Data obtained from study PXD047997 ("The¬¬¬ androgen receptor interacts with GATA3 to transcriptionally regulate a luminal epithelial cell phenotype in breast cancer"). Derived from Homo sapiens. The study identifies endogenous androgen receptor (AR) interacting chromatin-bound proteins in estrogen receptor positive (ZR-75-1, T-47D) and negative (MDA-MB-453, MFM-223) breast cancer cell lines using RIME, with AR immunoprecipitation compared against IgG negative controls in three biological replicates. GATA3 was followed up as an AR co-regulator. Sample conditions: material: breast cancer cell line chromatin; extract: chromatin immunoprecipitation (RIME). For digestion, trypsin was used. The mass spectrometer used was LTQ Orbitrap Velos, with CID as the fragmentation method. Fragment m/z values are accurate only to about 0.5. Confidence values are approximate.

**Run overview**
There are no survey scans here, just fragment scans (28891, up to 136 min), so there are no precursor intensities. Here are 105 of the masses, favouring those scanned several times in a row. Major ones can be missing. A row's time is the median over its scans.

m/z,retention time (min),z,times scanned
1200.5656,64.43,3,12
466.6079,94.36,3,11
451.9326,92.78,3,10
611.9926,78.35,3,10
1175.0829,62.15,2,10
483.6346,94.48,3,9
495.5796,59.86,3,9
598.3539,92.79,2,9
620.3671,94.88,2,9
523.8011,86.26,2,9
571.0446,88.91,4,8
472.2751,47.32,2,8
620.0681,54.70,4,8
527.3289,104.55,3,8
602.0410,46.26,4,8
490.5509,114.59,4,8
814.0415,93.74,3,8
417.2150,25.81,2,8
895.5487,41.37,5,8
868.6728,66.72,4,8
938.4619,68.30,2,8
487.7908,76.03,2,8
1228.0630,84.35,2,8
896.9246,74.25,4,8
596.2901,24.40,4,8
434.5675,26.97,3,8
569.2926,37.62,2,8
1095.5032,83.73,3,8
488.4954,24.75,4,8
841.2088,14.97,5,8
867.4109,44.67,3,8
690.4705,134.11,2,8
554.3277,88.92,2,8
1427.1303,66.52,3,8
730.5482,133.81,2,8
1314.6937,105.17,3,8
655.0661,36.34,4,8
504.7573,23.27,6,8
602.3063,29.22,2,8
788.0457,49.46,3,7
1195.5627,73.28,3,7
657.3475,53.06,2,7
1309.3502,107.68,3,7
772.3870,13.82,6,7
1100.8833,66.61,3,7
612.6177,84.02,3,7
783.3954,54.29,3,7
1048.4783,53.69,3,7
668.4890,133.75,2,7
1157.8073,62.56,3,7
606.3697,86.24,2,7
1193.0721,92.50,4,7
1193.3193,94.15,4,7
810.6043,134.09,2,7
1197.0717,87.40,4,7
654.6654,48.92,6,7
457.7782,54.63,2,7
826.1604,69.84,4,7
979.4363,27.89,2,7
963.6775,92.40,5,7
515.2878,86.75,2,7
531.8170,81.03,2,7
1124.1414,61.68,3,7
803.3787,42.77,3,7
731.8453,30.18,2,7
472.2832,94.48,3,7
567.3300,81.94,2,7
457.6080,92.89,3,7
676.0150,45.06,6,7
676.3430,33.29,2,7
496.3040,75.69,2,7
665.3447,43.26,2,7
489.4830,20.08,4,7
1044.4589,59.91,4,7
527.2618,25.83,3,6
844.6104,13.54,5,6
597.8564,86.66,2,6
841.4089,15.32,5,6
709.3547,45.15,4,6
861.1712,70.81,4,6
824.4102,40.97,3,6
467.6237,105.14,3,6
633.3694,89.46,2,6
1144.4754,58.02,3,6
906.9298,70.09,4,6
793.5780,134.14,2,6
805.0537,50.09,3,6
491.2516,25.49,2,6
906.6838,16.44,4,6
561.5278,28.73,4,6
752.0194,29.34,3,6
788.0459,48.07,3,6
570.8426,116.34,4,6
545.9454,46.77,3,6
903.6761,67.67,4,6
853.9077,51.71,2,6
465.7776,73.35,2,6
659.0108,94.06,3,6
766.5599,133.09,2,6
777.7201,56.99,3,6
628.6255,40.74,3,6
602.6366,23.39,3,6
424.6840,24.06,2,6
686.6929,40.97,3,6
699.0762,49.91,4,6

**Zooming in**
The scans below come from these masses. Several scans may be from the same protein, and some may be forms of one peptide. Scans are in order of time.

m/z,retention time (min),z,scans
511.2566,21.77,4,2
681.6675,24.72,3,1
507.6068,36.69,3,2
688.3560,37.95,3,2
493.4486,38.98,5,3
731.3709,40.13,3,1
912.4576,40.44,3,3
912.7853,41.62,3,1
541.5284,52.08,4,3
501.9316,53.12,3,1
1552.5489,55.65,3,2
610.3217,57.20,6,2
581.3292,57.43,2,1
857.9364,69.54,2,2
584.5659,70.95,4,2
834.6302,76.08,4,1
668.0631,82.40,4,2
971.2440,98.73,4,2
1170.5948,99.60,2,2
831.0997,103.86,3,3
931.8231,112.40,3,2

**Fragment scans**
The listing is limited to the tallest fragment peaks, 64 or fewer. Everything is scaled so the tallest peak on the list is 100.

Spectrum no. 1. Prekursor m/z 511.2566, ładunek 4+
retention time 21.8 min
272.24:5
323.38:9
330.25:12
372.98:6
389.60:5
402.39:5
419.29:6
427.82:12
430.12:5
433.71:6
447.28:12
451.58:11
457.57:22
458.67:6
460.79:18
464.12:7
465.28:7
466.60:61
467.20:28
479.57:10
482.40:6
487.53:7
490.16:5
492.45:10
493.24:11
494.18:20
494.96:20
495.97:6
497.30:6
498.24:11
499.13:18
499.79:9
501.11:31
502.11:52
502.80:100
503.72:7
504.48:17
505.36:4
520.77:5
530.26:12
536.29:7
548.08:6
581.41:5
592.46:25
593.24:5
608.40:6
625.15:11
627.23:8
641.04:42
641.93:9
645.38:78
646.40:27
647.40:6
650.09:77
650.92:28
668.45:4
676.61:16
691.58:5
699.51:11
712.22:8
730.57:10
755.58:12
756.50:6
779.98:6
Match: HAPINSAQHLDNVDQTGPK
Confidence in the match: 0.99
Could also be: none
Fragment assignments: y5 at 530.26; y6 at 645.38; y6(2+) at 323.38; y12(2+) at 676.61; y14(2+) at 755.58; b4 at 419.29; b12(2+) at 650.09; b13(2+) at 699.51; b13(3+) at 466.60; b12-18(2+) at 641.04; y6 isotope at 646.40

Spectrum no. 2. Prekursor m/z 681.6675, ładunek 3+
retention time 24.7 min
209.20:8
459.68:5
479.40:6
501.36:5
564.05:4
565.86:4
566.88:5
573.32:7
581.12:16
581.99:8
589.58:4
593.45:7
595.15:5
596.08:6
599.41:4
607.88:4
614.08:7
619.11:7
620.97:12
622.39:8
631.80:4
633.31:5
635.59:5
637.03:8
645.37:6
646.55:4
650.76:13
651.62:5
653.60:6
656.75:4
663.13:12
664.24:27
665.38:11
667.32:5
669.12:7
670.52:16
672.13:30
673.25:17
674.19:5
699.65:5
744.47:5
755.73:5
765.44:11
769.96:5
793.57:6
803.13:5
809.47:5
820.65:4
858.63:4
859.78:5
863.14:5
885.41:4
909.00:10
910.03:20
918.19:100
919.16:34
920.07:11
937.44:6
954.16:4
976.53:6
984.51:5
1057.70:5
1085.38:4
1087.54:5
Match: HAPIN(+0.98)SAQHLDNVDQTGPK
Confidence in the match: 0.35
Could also be: HAPINSAQ(+0.98)HLDNVDQTGPK 0.20; HAPINSAQHLDN(+0.98)VDQTGPK 0.05
Fragment assignments (top candidate): y6 at 645.37; y7 at 744.47; y17(2+) at 918.19; b2 at 209.20; b12(2+) at 650.76; y17-18(2+) at 909.00; a7 at 664.24

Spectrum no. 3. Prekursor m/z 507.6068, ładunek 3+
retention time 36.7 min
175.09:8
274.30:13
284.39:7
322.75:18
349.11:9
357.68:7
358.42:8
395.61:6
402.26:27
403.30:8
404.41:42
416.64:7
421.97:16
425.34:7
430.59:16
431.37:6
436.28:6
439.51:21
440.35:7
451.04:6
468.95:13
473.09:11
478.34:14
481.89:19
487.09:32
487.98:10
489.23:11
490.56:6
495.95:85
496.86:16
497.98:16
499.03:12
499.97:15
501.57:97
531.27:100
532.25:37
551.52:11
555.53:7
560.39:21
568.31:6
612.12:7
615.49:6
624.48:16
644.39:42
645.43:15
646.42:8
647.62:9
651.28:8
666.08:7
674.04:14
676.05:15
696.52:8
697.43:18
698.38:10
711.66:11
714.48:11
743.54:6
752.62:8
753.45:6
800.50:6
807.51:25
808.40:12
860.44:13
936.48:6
Match: QKQSLEYLEQVR
Confidence in the match: 0.99
Could also be: none
Fragment assignments: y1 at 175.09; y2 at 274.30; y3 at 402.26; y4 at 531.27; y5 at 644.39; y5(2+) at 322.75; y6 at 807.51; y6(2+) at 404.41; y7 at 936.48; y7(2+) at 468.95; b6 at 714.48; b6(2+) at 357.68; b7(2+) at 439.51; b8(2+) at 495.95; b10(2+) at 624.48; b11(2+) at 674.04; b5-17 at 568.31; b9-18(2+) at 551.52; b10-18(2+) at 615.49; prec-18(3+) at 501.57; y3 isotope at 403.30; y4 isotope at 532.25; y5 isotope at 645.43; y6 isotope at 808.40

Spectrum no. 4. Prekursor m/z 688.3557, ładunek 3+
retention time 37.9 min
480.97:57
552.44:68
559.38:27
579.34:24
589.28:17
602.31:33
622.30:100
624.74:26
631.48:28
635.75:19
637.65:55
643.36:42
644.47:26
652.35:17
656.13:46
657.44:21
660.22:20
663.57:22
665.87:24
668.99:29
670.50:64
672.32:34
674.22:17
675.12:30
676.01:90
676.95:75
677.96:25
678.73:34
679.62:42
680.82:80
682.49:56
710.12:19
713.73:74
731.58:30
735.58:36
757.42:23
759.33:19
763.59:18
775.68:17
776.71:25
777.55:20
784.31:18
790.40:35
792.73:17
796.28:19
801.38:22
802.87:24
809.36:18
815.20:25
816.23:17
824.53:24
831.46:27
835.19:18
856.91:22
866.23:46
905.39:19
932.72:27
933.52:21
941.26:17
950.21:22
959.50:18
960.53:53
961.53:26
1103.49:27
Match: (-17.03)-QGLLDKHGKPTDSTPATWK
Confidence in the match: 0.99
Could also be: none
Fragment assignments: y5 at 602.31; y7 at 790.40; y8 at 905.39; y10 at 1103.49; y10(2+) at 552.44; y13(2+) at 713.73; y15(2+) at 835.19; b9 at 960.53; b9(2+) at 480.97; b12(2+) at 637.65; b13(2+) at 680.82; b14(2+) at 731.58; b17(2+) at 866.23; b7-18 at 757.42; prec-18(3+) at 682.49; b9 isotope at 961.53

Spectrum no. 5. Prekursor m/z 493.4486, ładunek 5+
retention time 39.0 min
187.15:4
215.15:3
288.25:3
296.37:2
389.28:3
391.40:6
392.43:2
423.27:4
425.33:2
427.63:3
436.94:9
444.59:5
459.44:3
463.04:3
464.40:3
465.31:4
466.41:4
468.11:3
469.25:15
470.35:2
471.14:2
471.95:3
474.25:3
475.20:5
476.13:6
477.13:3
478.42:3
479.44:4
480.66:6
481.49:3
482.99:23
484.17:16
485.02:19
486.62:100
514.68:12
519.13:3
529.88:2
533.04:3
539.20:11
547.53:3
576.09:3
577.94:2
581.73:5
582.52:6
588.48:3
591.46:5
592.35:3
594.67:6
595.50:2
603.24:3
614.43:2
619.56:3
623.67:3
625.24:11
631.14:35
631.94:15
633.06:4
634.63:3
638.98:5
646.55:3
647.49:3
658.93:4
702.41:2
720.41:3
Match: EKPKSDKTEEIAEEEETVFPK
Confidence in the match: 0.90
Could also be: none
Fragment assignments: y3 at 391.40; y5 at 591.46; y6 at 720.41; b14(3+) at 539.20; b16(3+) at 625.24; y5 isotope at 592.35

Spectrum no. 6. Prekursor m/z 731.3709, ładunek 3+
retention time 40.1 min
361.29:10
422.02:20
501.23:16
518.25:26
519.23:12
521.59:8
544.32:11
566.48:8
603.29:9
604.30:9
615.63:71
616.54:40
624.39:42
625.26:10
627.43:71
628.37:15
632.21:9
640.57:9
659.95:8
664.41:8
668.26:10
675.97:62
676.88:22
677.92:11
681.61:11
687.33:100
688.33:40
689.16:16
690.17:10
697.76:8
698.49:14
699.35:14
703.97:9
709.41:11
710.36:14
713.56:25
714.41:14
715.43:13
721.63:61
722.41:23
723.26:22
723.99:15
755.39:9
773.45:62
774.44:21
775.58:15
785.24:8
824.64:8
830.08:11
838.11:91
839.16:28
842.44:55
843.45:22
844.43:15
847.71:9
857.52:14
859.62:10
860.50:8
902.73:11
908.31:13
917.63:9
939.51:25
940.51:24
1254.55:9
Match: NKFQPPQVPDQAPAEAPTEK
Confidence in the match: 0.99
Could also be: none
Fragment assignments: y8 at 842.44; y10(2+) at 521.59; y12(2+) at 627.43; y16(2+) at 838.11; b4 at 518.25; b8 at 939.51; b11(2+) at 640.57; b12(2+) at 675.97; b15(2+) at 824.64; b4-17 at 501.23; b4 isotope at 519.23; y8 isotope at 843.45

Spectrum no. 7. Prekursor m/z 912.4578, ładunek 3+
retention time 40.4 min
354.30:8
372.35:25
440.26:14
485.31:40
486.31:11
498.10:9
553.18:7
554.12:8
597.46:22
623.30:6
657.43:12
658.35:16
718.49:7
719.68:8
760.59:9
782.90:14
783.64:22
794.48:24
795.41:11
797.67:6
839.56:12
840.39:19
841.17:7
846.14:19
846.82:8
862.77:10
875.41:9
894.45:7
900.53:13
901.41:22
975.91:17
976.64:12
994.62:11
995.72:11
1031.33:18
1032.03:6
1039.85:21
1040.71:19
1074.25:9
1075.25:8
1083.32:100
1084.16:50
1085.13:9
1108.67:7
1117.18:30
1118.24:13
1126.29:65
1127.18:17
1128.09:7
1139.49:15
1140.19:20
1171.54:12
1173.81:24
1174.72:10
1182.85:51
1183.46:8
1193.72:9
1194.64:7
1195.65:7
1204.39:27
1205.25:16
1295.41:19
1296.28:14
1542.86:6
Match: EAQELSQNSAIKQDAQSLHGDIPQK
Confidence in the match: 0.99
Could also be: none
Fragment assignments: y3 at 372.35; y4 at 485.31; y6 at 657.43; y7 at 794.48; y9 at 994.62; y9(2+) at 498.10; y11 at 1193.72; y11(2+) at 597.46; y14(2+) at 782.90; y15(2+) at 839.56; y16(2+) at 875.41; y18(2+) at 975.91; y20(2+) at 1083.32; y21(2+) at 1139.49; y22(2+) at 1204.39; y23(3+) at 846.14; b6 at 658.35; b8 at 900.53; b11 at 1171.54; b14 at 1542.86; b21(2+) at 1126.29; b22(2+) at 1182.85; b24(2+) at 1295.41; y3-18 at 354.30; y9-18 at 976.64; y20-18(2+) at 1074.25; b4-18 at 440.26; b21-18(2+) at 1117.18; b22-18(2+) at 1173.81; y19(2+) or b19(2+) at 1039.85; y4 isotope at 486.31; y7 isotope at 795.41; y11 isotope at 1194.64

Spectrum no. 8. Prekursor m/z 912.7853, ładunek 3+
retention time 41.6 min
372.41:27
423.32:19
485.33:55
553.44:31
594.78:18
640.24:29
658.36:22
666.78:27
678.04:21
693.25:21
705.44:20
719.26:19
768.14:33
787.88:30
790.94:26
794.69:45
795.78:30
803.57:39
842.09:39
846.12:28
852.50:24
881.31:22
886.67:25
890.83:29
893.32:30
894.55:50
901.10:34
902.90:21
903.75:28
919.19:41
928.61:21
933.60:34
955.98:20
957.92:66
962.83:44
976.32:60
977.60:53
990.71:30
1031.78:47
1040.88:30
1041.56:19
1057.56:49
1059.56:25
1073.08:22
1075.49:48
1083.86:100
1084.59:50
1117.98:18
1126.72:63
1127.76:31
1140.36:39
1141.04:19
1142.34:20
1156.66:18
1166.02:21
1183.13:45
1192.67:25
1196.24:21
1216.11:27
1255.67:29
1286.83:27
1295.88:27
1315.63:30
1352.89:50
Match: EAQELSQN(+0.98)SAIKQDAQSLHGDIPQK
Confidence in the match: 0.30
Could also be: EAQELSQNSAIKQ(+0.98)DAQSLHGDIPQK 0.30; EAQELSQNSAIKQDAQ(+0.98)SLHGDIPQK 0.25
Fragment assignments (top candidate): y3 at 372.41; y4 at 485.33; y7 at 794.69; y13(2+) at 719.26; y18(2+) at 976.32; y20(2+) at 1083.86; y21(2+) at 1140.36; y22(3+) at 803.57; b6 at 658.36; b10 at 1059.56; b19(2+) at 1040.88; b21(2+) at 1126.72; b22(2+) at 1183.13; b24(2+) at 1295.88; b10-18 at 1041.56; b24-18(2+) at 1286.83; b6-18 or y6-17 at 640.24

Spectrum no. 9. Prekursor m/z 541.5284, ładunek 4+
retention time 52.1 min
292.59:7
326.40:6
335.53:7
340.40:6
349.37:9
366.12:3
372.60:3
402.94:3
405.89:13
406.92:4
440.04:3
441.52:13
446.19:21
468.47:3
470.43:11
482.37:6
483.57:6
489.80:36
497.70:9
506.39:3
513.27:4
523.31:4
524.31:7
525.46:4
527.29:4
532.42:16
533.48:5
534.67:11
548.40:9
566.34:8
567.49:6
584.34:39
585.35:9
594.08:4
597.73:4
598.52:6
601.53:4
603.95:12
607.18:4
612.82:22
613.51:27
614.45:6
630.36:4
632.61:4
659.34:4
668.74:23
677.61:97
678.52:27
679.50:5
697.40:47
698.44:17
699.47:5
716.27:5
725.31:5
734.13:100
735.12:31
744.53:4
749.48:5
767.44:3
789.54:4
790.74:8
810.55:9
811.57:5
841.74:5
Match: RPENSLLEETLHFDHAVR
Confidence in the match: 0.99
Could also be: none
Fragment assignments: y4 at 482.37; y6 at 744.53; y7(2+) at 441.52; y9(2+) at 548.40; y10(2+) at 612.82; y11(2+) at 677.61; y12(2+) at 734.13; y12(3+) at 489.80; y13(2+) at 790.74; b5 at 584.34; b6 at 697.40; b6(2+) at 349.37; b7 at 810.55; b7(2+) at 405.89; b8(2+) at 470.43; b9(2+) at 534.67; y10-18(2+) at 603.95; b5-18 at 566.34; b6 isotope at 698.44; b7 isotope at 811.57

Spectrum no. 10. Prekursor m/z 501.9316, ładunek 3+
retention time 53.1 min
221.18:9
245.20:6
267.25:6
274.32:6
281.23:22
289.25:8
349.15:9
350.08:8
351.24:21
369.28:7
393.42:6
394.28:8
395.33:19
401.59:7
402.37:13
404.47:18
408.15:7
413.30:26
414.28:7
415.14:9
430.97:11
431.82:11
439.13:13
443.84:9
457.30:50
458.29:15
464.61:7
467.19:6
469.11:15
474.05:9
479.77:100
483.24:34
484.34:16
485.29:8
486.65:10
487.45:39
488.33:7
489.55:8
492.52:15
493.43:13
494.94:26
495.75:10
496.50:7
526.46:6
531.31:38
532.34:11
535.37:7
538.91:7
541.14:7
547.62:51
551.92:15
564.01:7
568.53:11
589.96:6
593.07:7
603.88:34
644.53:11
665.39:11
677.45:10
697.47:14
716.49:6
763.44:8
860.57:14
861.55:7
Compared with scan 3, this peptide measures about 17.03 Da lighter. Shared peaks include scan 3's y2, y3, y4, y5, y6(2+) and y7(2+). Moved by the same mass, divided by the ion's charge: that scan's b6 to 697.47, b6(2+) to 349.15, b7(2+) to 430.97, b8(2+) to 487.45, b11(2+) to 665.39.
Match: (-17.03)-QKQSLEYLEQVR
Confidence in the match: 0.99
Could also be: none
Fragment assignments: y2 at 274.32; y3 at 402.37; y4 at 531.31; y5 at 644.53; y6(2+) at 404.47; y7(2+) at 469.11; b5 at 568.53; b6 at 697.47; b6(2+) at 349.15; b7 at 860.57; b7(2+) at 430.97; b8(2+) at 487.45; b9(2+) at 551.92; b11(2+) at 665.39; b3-17 at 351.24; y4 isotope at 532.34; b7 isotope at 861.55

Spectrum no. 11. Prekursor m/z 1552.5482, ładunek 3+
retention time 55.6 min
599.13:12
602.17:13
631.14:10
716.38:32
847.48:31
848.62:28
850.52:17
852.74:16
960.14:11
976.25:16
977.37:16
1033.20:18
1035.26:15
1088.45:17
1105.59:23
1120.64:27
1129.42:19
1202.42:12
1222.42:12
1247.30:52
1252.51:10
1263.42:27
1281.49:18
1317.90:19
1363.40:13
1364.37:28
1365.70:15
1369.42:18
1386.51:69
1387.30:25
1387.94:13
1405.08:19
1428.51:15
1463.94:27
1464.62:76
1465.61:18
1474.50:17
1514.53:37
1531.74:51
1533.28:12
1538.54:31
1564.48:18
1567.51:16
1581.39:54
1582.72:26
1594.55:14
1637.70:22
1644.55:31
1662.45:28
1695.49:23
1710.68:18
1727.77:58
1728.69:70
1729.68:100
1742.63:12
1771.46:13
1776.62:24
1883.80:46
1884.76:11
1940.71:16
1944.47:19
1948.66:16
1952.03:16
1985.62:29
Match: GREEEDMEEEENDDDDDDDDEEDGVFDDEDEEEENIESK picked at isotope +2
Confidence in the match: 0.85
Could also be: none
Fragment assignments: y12 at 1465.61; y14 at 1727.77; y16 at 1883.80; y19(2+) at 1129.42; y26(2+) at 1531.74; y38(3+) at 1533.28; b6 at 716.38; b7 at 847.48; b9 at 1105.59; b25(2+) at 1463.94; b9-17 at 1088.45; y29(2+) or y14-17 at 1710.68; y14 isotope at 1728.69; y16 isotope at 1884.76

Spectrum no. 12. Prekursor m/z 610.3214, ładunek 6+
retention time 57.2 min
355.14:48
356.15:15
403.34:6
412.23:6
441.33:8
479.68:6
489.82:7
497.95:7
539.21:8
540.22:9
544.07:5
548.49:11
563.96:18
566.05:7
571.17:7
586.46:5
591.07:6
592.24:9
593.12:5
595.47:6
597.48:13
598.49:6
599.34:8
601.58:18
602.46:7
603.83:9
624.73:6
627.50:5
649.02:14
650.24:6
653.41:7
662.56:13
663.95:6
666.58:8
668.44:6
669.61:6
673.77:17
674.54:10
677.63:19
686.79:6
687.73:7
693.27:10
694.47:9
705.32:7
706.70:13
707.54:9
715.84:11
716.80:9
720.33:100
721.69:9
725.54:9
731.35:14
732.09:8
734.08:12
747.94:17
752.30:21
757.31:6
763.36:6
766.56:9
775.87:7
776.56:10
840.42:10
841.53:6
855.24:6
Match: KPWQLQGEVTAQKRPENSLLEETLHFDHAVR
Confidence in the match: 0.90
Could also be: none
Fragment assignments: y5 at 597.48; y9(2+) at 548.49; y12(2+) at 734.08; b3 at 412.23; b4 at 540.22; b5 at 653.41; b13(2+) at 747.94; y5 isotope at 598.49

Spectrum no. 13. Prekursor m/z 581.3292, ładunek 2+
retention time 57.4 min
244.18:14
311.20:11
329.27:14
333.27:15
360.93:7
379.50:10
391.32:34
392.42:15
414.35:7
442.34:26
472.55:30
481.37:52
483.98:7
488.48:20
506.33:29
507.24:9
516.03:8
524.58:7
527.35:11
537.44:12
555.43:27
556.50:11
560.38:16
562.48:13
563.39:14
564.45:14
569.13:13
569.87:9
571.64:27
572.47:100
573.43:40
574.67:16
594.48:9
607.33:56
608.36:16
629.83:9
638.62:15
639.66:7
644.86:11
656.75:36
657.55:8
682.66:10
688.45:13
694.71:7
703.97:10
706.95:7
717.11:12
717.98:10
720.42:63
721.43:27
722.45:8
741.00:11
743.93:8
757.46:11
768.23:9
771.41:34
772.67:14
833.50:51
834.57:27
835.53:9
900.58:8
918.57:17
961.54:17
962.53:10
Match: LSQILTDFPK
Confidence in the match: 0.99
Could also be: none
Fragment assignments: y2 at 244.18; y3 at 391.32; y4 at 506.33; y5 at 607.33; y6 at 720.42; y6(2+) at 360.93; y7 at 833.50; y8 at 961.54; y8(2+) at 481.37; b3 at 329.27; b4 at 442.34; b5 at 555.43; b7 at 771.41; b8 at 918.57; b3-18 at 311.20; b5-18 at 537.44; b8-18 at 900.58; a4 at 414.35; prec-18(2+) at 572.47; y4 isotope at 507.24; b5 isotope at 556.50; y5 isotope at 608.36; y6 isotope at 721.43; y7 isotope at 834.57; y8 isotope at 962.53

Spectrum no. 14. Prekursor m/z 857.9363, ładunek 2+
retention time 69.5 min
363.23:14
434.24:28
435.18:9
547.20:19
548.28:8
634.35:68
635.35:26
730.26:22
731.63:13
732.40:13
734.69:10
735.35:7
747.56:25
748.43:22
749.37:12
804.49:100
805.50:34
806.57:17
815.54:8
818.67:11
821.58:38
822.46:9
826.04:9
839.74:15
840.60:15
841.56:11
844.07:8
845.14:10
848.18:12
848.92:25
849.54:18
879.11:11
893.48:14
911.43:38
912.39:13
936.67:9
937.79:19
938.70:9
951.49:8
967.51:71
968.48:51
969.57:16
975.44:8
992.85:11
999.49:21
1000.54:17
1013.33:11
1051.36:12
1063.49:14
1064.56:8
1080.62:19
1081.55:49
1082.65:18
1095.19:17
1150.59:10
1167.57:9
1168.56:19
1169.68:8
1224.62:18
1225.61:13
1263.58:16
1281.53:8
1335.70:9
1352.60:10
Match: FVDEGSLYGLSIATSR
Confidence in the match: 0.99
Could also be: none
Fragment assignments: y3 at 363.23; y4 at 434.24; y5 at 547.20; y6 at 634.35; y7 at 747.56; y8 at 804.49; y9 at 967.51; y10 at 1080.62; y11 at 1167.57; y12 at 1224.62; y14(2+) at 735.35; b5 at 548.28; b8 at 911.43; b10 at 1081.55; b11 at 1168.56; b12 at 1281.53; b13 at 1352.60; b7-18 at 730.26; b8-18 at 893.48; b10-18 at 1063.49; b12-18 at 1263.58; b11-18 or y11-17 at 1150.59; prec-18(2+) at 848.92; y4 isotope at 435.18; y8 isotope at 805.50; b8 isotope at 912.39; b10-18 isotope at 1064.56; b10 isotope at 1082.65; b11 isotope at 1169.68; y12 isotope at 1225.61

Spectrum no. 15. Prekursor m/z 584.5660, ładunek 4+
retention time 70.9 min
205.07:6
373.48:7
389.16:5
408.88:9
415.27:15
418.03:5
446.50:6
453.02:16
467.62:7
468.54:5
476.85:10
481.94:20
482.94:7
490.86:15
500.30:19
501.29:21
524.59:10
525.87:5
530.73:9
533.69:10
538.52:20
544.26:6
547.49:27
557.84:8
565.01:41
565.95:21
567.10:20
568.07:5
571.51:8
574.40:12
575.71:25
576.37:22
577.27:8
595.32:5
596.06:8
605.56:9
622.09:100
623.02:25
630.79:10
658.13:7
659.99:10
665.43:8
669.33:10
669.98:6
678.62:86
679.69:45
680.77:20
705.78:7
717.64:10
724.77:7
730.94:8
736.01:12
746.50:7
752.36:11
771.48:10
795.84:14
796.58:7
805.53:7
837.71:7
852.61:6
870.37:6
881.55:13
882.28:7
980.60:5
Match: GKFLQGDSFLNEDLNQLIKR
Confidence in the match: 0.99
Could also be: none
Fragment assignments: y6 at 771.48; y8(2+) at 500.30; y9(2+) at 565.01; y10(2+) at 622.09; y10(3+) at 415.27; y11(2+) at 678.62; y12(2+) at 752.36; y13(2+) at 795.84; y13(3+) at 530.73; y15(2+) at 881.55; y16(3+) at 630.79; b5 at 574.40; b7 at 746.50; b9 at 980.60; b9(2+) at 490.86; b10(2+) at 547.49; b10-18(2+) at 538.52; b12-18(2+) at 659.99; y18(3+) or b13-18(2+) at 717.64

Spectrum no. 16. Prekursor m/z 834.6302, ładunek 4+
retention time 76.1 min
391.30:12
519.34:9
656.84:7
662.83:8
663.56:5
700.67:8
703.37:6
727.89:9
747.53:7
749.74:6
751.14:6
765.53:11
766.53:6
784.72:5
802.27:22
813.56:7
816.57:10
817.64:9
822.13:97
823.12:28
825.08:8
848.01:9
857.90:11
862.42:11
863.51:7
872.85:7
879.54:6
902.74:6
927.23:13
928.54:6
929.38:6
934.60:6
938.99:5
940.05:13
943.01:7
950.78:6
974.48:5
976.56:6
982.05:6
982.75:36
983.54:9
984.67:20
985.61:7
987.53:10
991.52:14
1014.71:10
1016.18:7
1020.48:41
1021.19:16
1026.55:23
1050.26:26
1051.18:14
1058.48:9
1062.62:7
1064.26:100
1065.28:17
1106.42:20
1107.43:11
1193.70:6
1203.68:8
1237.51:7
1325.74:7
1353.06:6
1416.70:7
Match: RIEREEEEEEEALPLDMMDEDDLQLMK
Confidence in the match: 0.99
Could also be: none
Fragment assignments: y3 at 391.30; y4 at 519.34; y6 at 747.53; y7 at 862.42; y8 at 991.52; b12(2+) at 765.53; b13(2+) at 822.13; b15(2+) at 927.23; b16(2+) at 984.67; b17(2+) at 1050.26; b17(3+) at 700.67; b24(3+) at 982.75; b25(3+) at 1020.48; b26(3+) at 1064.26; y8-17 at 974.48; y9 or b18-18(2+) at 1106.42; y7 isotope at 863.51

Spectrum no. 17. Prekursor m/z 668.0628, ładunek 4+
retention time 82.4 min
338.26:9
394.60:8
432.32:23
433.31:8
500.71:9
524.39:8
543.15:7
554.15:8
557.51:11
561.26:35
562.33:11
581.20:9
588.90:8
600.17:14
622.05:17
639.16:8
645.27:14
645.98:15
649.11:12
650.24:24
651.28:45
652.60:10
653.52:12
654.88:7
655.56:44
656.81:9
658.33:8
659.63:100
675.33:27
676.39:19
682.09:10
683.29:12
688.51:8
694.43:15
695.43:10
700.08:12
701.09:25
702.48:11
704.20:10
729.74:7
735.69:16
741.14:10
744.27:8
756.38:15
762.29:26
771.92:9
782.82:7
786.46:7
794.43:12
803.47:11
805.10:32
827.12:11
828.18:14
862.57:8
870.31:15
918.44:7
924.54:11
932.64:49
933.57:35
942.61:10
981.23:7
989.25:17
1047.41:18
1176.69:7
Match: unidentified

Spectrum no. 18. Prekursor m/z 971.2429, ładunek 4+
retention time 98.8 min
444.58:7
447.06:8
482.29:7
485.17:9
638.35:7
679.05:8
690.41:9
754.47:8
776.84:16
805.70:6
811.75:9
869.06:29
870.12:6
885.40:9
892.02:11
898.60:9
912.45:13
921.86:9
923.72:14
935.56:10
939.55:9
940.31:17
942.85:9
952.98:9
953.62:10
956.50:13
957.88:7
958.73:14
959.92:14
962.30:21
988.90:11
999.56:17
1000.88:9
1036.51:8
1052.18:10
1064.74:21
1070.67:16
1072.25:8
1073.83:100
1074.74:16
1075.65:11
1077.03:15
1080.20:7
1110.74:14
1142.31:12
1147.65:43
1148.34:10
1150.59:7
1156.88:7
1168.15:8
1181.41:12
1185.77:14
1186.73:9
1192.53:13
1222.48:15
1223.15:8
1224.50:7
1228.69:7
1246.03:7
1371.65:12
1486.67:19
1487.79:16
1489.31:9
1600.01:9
Match: LSQILTDFPKLDDIHPFYADLMNILYDKDHYK
Confidence in the match: 0.90
Could also be: none
Fragment assignments: y3 at 447.06; y5 at 690.41; y17(2+) at 1073.83; y18(2+) at 1142.31; y24(3+) at 988.90; y28(3+) at 1147.65; b12 at 1371.65; b13 at 1486.67; b14 at 1600.01; b15(2+) at 869.06; b31(3+) at 1246.03; b6-18 at 638.35; b7-17 at 754.47; a11 at 1228.69; b13 isotope at 1487.79

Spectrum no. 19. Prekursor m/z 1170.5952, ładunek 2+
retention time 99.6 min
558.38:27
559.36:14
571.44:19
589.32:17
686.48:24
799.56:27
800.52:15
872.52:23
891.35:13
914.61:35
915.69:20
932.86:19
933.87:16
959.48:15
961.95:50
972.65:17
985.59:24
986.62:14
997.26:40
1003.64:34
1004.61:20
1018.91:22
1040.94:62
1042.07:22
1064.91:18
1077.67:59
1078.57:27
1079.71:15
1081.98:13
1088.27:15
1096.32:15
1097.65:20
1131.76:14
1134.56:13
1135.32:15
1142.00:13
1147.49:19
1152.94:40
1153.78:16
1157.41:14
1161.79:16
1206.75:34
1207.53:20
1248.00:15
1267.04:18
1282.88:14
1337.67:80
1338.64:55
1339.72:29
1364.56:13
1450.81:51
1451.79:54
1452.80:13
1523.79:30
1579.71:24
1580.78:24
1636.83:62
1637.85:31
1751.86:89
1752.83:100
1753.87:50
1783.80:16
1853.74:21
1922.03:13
Match: LFSAGLN(+0.98)GEIMEYDLQALNIK
Confidence in the match: 0.95
Could also be: none
Fragment assignments: y5 at 558.38; y6 at 686.48; y7 at 799.56; y8 at 914.61; y9 at 1077.67; y10 at 1206.75; y11 at 1337.67; y12 at 1450.81; y13 at 1579.71; y14 at 1636.83; y15 at 1751.86; y17 at 1922.03; y17(2+) at 961.95; y18(2+) at 997.26; y19(2+) at 1040.94; b6 at 589.32; b10 at 1003.64; b11 at 1134.56; b6-18 at 571.44; b9-18 at 872.52; b10-18 at 985.59; b14-18 at 1523.79; prec-18(2+) at 1161.79; y7 isotope at 800.52; y8 isotope at 915.69; b10-18 isotope at 986.62; b10 isotope at 1004.61; y9 isotope at 1078.57; y11 isotope at 1338.64; y12 isotope at 1451.79; y13 isotope at 1580.78; y14 isotope at 1637.85; y15 isotope at 1752.83

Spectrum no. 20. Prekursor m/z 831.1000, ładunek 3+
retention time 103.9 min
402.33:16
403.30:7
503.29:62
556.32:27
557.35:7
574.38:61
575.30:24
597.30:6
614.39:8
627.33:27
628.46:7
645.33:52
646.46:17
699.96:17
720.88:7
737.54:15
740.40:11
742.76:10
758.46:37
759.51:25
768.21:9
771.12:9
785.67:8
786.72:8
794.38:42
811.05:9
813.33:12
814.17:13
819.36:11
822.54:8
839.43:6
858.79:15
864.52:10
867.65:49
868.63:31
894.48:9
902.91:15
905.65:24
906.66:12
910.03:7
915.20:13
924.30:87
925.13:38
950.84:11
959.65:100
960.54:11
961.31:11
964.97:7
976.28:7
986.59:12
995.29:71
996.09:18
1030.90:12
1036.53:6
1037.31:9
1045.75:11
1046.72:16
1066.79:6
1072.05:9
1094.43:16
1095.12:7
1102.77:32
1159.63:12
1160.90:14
Match: N(+0.98)GTLNIKQDDPFELFIAATNIR
Confidence in the match: 0.85
Could also be: NGTLN(+0.98)IKQDDPFELFIAATNIR 0.10
Fragment assignments (top candidate): y3 at 402.33; y4 at 503.29; y5 at 574.38; y6 at 645.33; y7 at 758.46; y8 at 905.65; b6 at 614.39; b13(2+) at 737.54; b14(2+) at 794.38; b15(2+) at 867.65; b16(2+) at 924.30; b17(2+) at 959.65; b18(2+) at 995.29; b19(2+) at 1045.75; b20(2+) at 1102.77; y5-18 at 556.32; b6-17 at 597.30; b16-18(2+) at 915.20; b19-18(2+) at 1036.53; y19(3+) or y7-18 at 740.40; y5 isotope at 575.30; y6 isotope at 646.46; y8 isotope at 906.66

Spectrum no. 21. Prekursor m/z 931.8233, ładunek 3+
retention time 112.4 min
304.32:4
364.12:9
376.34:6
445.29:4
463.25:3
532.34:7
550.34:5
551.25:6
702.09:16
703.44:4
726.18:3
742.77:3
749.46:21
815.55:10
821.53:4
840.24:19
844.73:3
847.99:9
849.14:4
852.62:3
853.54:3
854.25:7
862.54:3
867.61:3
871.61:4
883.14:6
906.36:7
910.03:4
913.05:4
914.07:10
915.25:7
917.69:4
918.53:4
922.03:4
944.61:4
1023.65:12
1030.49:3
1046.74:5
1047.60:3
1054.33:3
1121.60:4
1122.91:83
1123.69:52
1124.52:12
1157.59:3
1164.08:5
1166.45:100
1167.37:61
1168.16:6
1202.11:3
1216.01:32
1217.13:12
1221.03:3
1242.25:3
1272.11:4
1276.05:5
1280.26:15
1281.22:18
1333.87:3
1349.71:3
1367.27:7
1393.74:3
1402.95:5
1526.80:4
Match: unknown

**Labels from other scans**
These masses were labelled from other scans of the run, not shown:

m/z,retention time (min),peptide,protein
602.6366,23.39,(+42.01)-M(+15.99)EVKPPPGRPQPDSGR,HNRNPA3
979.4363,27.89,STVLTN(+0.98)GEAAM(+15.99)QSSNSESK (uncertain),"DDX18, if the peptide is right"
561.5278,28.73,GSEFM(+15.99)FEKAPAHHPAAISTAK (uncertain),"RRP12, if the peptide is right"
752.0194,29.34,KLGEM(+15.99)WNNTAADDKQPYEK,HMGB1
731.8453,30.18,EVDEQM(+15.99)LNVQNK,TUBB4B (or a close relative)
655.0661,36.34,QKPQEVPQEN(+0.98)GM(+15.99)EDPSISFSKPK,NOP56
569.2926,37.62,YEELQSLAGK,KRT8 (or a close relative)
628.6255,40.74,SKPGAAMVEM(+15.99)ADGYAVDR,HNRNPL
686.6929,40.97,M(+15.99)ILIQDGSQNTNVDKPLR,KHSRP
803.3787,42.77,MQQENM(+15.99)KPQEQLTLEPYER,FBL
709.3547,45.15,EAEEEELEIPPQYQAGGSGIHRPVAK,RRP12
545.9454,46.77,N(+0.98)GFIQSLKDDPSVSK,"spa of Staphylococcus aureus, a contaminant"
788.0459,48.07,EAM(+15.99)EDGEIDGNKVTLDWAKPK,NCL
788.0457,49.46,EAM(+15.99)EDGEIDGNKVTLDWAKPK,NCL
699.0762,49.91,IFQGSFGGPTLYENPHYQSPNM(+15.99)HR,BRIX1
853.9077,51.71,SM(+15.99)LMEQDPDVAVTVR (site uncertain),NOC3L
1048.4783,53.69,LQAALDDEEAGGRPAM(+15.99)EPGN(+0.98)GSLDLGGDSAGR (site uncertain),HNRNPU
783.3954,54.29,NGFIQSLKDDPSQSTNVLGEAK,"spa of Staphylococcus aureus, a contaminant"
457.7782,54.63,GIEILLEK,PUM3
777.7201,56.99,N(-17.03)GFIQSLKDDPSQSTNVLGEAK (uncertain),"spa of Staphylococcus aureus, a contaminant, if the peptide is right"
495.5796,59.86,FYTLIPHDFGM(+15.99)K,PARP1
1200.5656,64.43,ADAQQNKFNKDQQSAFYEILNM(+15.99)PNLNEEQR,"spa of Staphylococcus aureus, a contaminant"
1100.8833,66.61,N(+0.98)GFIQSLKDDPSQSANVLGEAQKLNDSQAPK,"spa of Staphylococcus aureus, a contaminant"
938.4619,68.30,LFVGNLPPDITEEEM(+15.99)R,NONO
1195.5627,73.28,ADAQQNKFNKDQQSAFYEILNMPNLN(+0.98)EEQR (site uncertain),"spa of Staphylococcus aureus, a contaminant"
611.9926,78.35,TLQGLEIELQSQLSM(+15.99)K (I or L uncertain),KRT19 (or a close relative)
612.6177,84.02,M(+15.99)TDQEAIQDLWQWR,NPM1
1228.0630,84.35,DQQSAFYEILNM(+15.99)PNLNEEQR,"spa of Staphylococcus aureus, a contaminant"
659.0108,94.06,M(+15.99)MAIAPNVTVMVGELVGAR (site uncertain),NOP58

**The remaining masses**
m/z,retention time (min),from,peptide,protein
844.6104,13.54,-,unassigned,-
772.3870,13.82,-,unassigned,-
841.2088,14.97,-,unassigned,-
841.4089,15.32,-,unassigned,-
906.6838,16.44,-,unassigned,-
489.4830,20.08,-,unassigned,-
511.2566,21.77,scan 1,HAPINSAQHLDNVDQTGPK,RRP8
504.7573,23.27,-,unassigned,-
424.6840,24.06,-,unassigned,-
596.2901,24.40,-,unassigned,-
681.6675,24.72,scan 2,HAPIN(+0.98)SAQHLDNVDQTGPK (only a guess),"RRP8, if the peptide is right"
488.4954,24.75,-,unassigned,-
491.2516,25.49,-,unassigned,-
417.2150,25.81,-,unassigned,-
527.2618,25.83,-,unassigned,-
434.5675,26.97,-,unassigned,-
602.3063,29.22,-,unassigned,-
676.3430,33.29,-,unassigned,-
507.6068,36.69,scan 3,QKQSLEYLEQVR,GTPBP4
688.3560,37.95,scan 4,(-17.03)-QGLLDKHGKPTDSTPATWK,DKC1
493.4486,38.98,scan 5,EKPKSDKTEEIAEEEETVFPK,DDX21
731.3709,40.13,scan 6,NKFQPPQVPDQAPAEAPTEK,RRP8
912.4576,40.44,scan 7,EAQELSQNSAIKQDAQSLHGDIPQK,DDX21
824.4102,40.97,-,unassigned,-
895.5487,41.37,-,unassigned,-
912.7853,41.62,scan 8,EAQELSQN(+0.98)SAIKQDAQSLHGDIPQK (site uncertain),DDX21
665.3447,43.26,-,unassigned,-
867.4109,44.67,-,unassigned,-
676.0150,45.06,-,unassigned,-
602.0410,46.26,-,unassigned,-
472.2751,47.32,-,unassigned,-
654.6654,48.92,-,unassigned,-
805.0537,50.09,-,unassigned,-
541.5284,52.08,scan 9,RPENSLLEETLHFDHAVR,MPHOSPH10
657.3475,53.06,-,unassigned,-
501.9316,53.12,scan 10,(-17.03)-QKQSLEYLEQVR,GTPBP4
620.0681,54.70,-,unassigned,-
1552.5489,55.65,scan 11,GREEEDMEEEENDDDDDDDDEEDGVFDDEDEEEENIESK picked at isotope +2,RBM28
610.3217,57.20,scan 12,KPWQLQGEVTAQKRPENSLLEETLHFDHAVR,MPHOSPH10
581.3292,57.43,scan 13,LSQILTDFPK,GTPBP4
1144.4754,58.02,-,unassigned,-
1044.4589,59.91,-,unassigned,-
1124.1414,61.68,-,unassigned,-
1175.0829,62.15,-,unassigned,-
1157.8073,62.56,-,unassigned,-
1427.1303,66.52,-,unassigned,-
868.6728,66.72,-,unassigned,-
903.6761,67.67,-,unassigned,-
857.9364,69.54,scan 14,FVDEGSLYGLSIATSR,UTP18
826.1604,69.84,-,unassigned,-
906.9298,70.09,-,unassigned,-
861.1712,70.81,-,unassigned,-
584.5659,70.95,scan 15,GKFLQGDSFLNEDLNQLIKR,NOC3L
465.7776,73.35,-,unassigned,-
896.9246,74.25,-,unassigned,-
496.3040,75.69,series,"likely an ethoxylated polymer, one of a series 44.026 Da apart in neutral mass",-
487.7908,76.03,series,"likely an ethoxylated polymer, one of a series 44.026 Da apart in neutral mass",-
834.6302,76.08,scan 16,RIEREEEEEEEALPLDMMDEDDLQLMK,NOC3L
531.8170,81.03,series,"likely an ethoxylated polymer, one of a series 44.026 Da apart in neutral mass",-
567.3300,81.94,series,"likely an ethoxylated polymer, one of a series 44.026 Da apart in neutral mass",-
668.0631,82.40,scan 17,unassigned,-
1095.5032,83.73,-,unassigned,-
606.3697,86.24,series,"likely an ethoxylated polymer, one of a series 44.026 Da apart in neutral mass",-
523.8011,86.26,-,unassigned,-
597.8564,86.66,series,"likely an ethoxylated polymer, one of a series 44.026 Da apart in neutral mass",-
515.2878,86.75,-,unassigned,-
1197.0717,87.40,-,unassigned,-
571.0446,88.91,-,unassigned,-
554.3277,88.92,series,"likely an ethoxylated polymer, one of a series 44.026 Da apart in neutral mass",-
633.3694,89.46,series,"likely an ethoxylated polymer, one of a series 44.026 Da apart in neutral mass",-
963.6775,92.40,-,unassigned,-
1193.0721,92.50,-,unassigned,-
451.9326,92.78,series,"likely an ethoxylated polymer, one of a series 44.026 Da apart in neutral mass",-
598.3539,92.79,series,"likely an ethoxylated polymer, one of a series 44.026 Da apart in neutral mass",-
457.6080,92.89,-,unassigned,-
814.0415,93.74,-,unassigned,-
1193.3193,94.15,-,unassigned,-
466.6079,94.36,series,"likely an ethoxylated polymer, one of a series 44.026 Da apart in neutral mass",-
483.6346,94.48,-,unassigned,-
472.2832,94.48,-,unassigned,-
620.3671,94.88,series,"likely an ethoxylated polymer, one of a series 44.026 Da apart in neutral mass",-
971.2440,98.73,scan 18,LSQILTDFPKLDDIHPFYADLMNILYDKDHYK,GTPBP4
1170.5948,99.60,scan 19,LFSAGLN(+0.98)GEIMEYDLQALNIK,UTP4
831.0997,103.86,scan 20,N(+0.98)GTLNIKQDDPFELFIAATNIR (site uncertain),NAT10
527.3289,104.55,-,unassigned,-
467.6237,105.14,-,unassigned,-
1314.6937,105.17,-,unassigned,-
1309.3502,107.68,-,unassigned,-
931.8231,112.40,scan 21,unassigned,-
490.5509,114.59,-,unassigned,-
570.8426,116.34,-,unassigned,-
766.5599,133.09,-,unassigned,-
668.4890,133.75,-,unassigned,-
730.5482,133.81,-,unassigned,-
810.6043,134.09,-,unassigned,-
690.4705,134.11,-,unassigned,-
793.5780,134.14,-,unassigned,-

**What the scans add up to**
- Scans 1 and 6: 2 peptides of Ribosomal RNA-processing protein 8 (RRP8, O43159). These scans cover residues 139-157 and 200-219 of its 456 residues. Scan 2 may belong here too.
- Scans 3, 10, 13 and 18: 3 peptides of GTP-binding protein 4 (GTPBP4, Q9BZE4). These scans cover residues 62-93 and 144-155 of its 634 residues.
- Scans 5, 7 and 8: 2 peptides of Nucleolar RNA helicase 2 (DDX21, Q9NR30). These scans cover residues 34-54 and 450-474 of its 783 residues.
- Scans 9 and 12: 2 peptides of U3 small nucleolar ribonucleoprotein protein MPP10 (MPHOSPH10, O00566). These scans cover residues 382-412 of its 681 residues.
- Scans 15 and 16: 2 peptides of Nucleolar complex protein 3 homolog (NOC3L, Q8WTT2). These scans cover residues 75-101 and 759-778 of its 800 residues.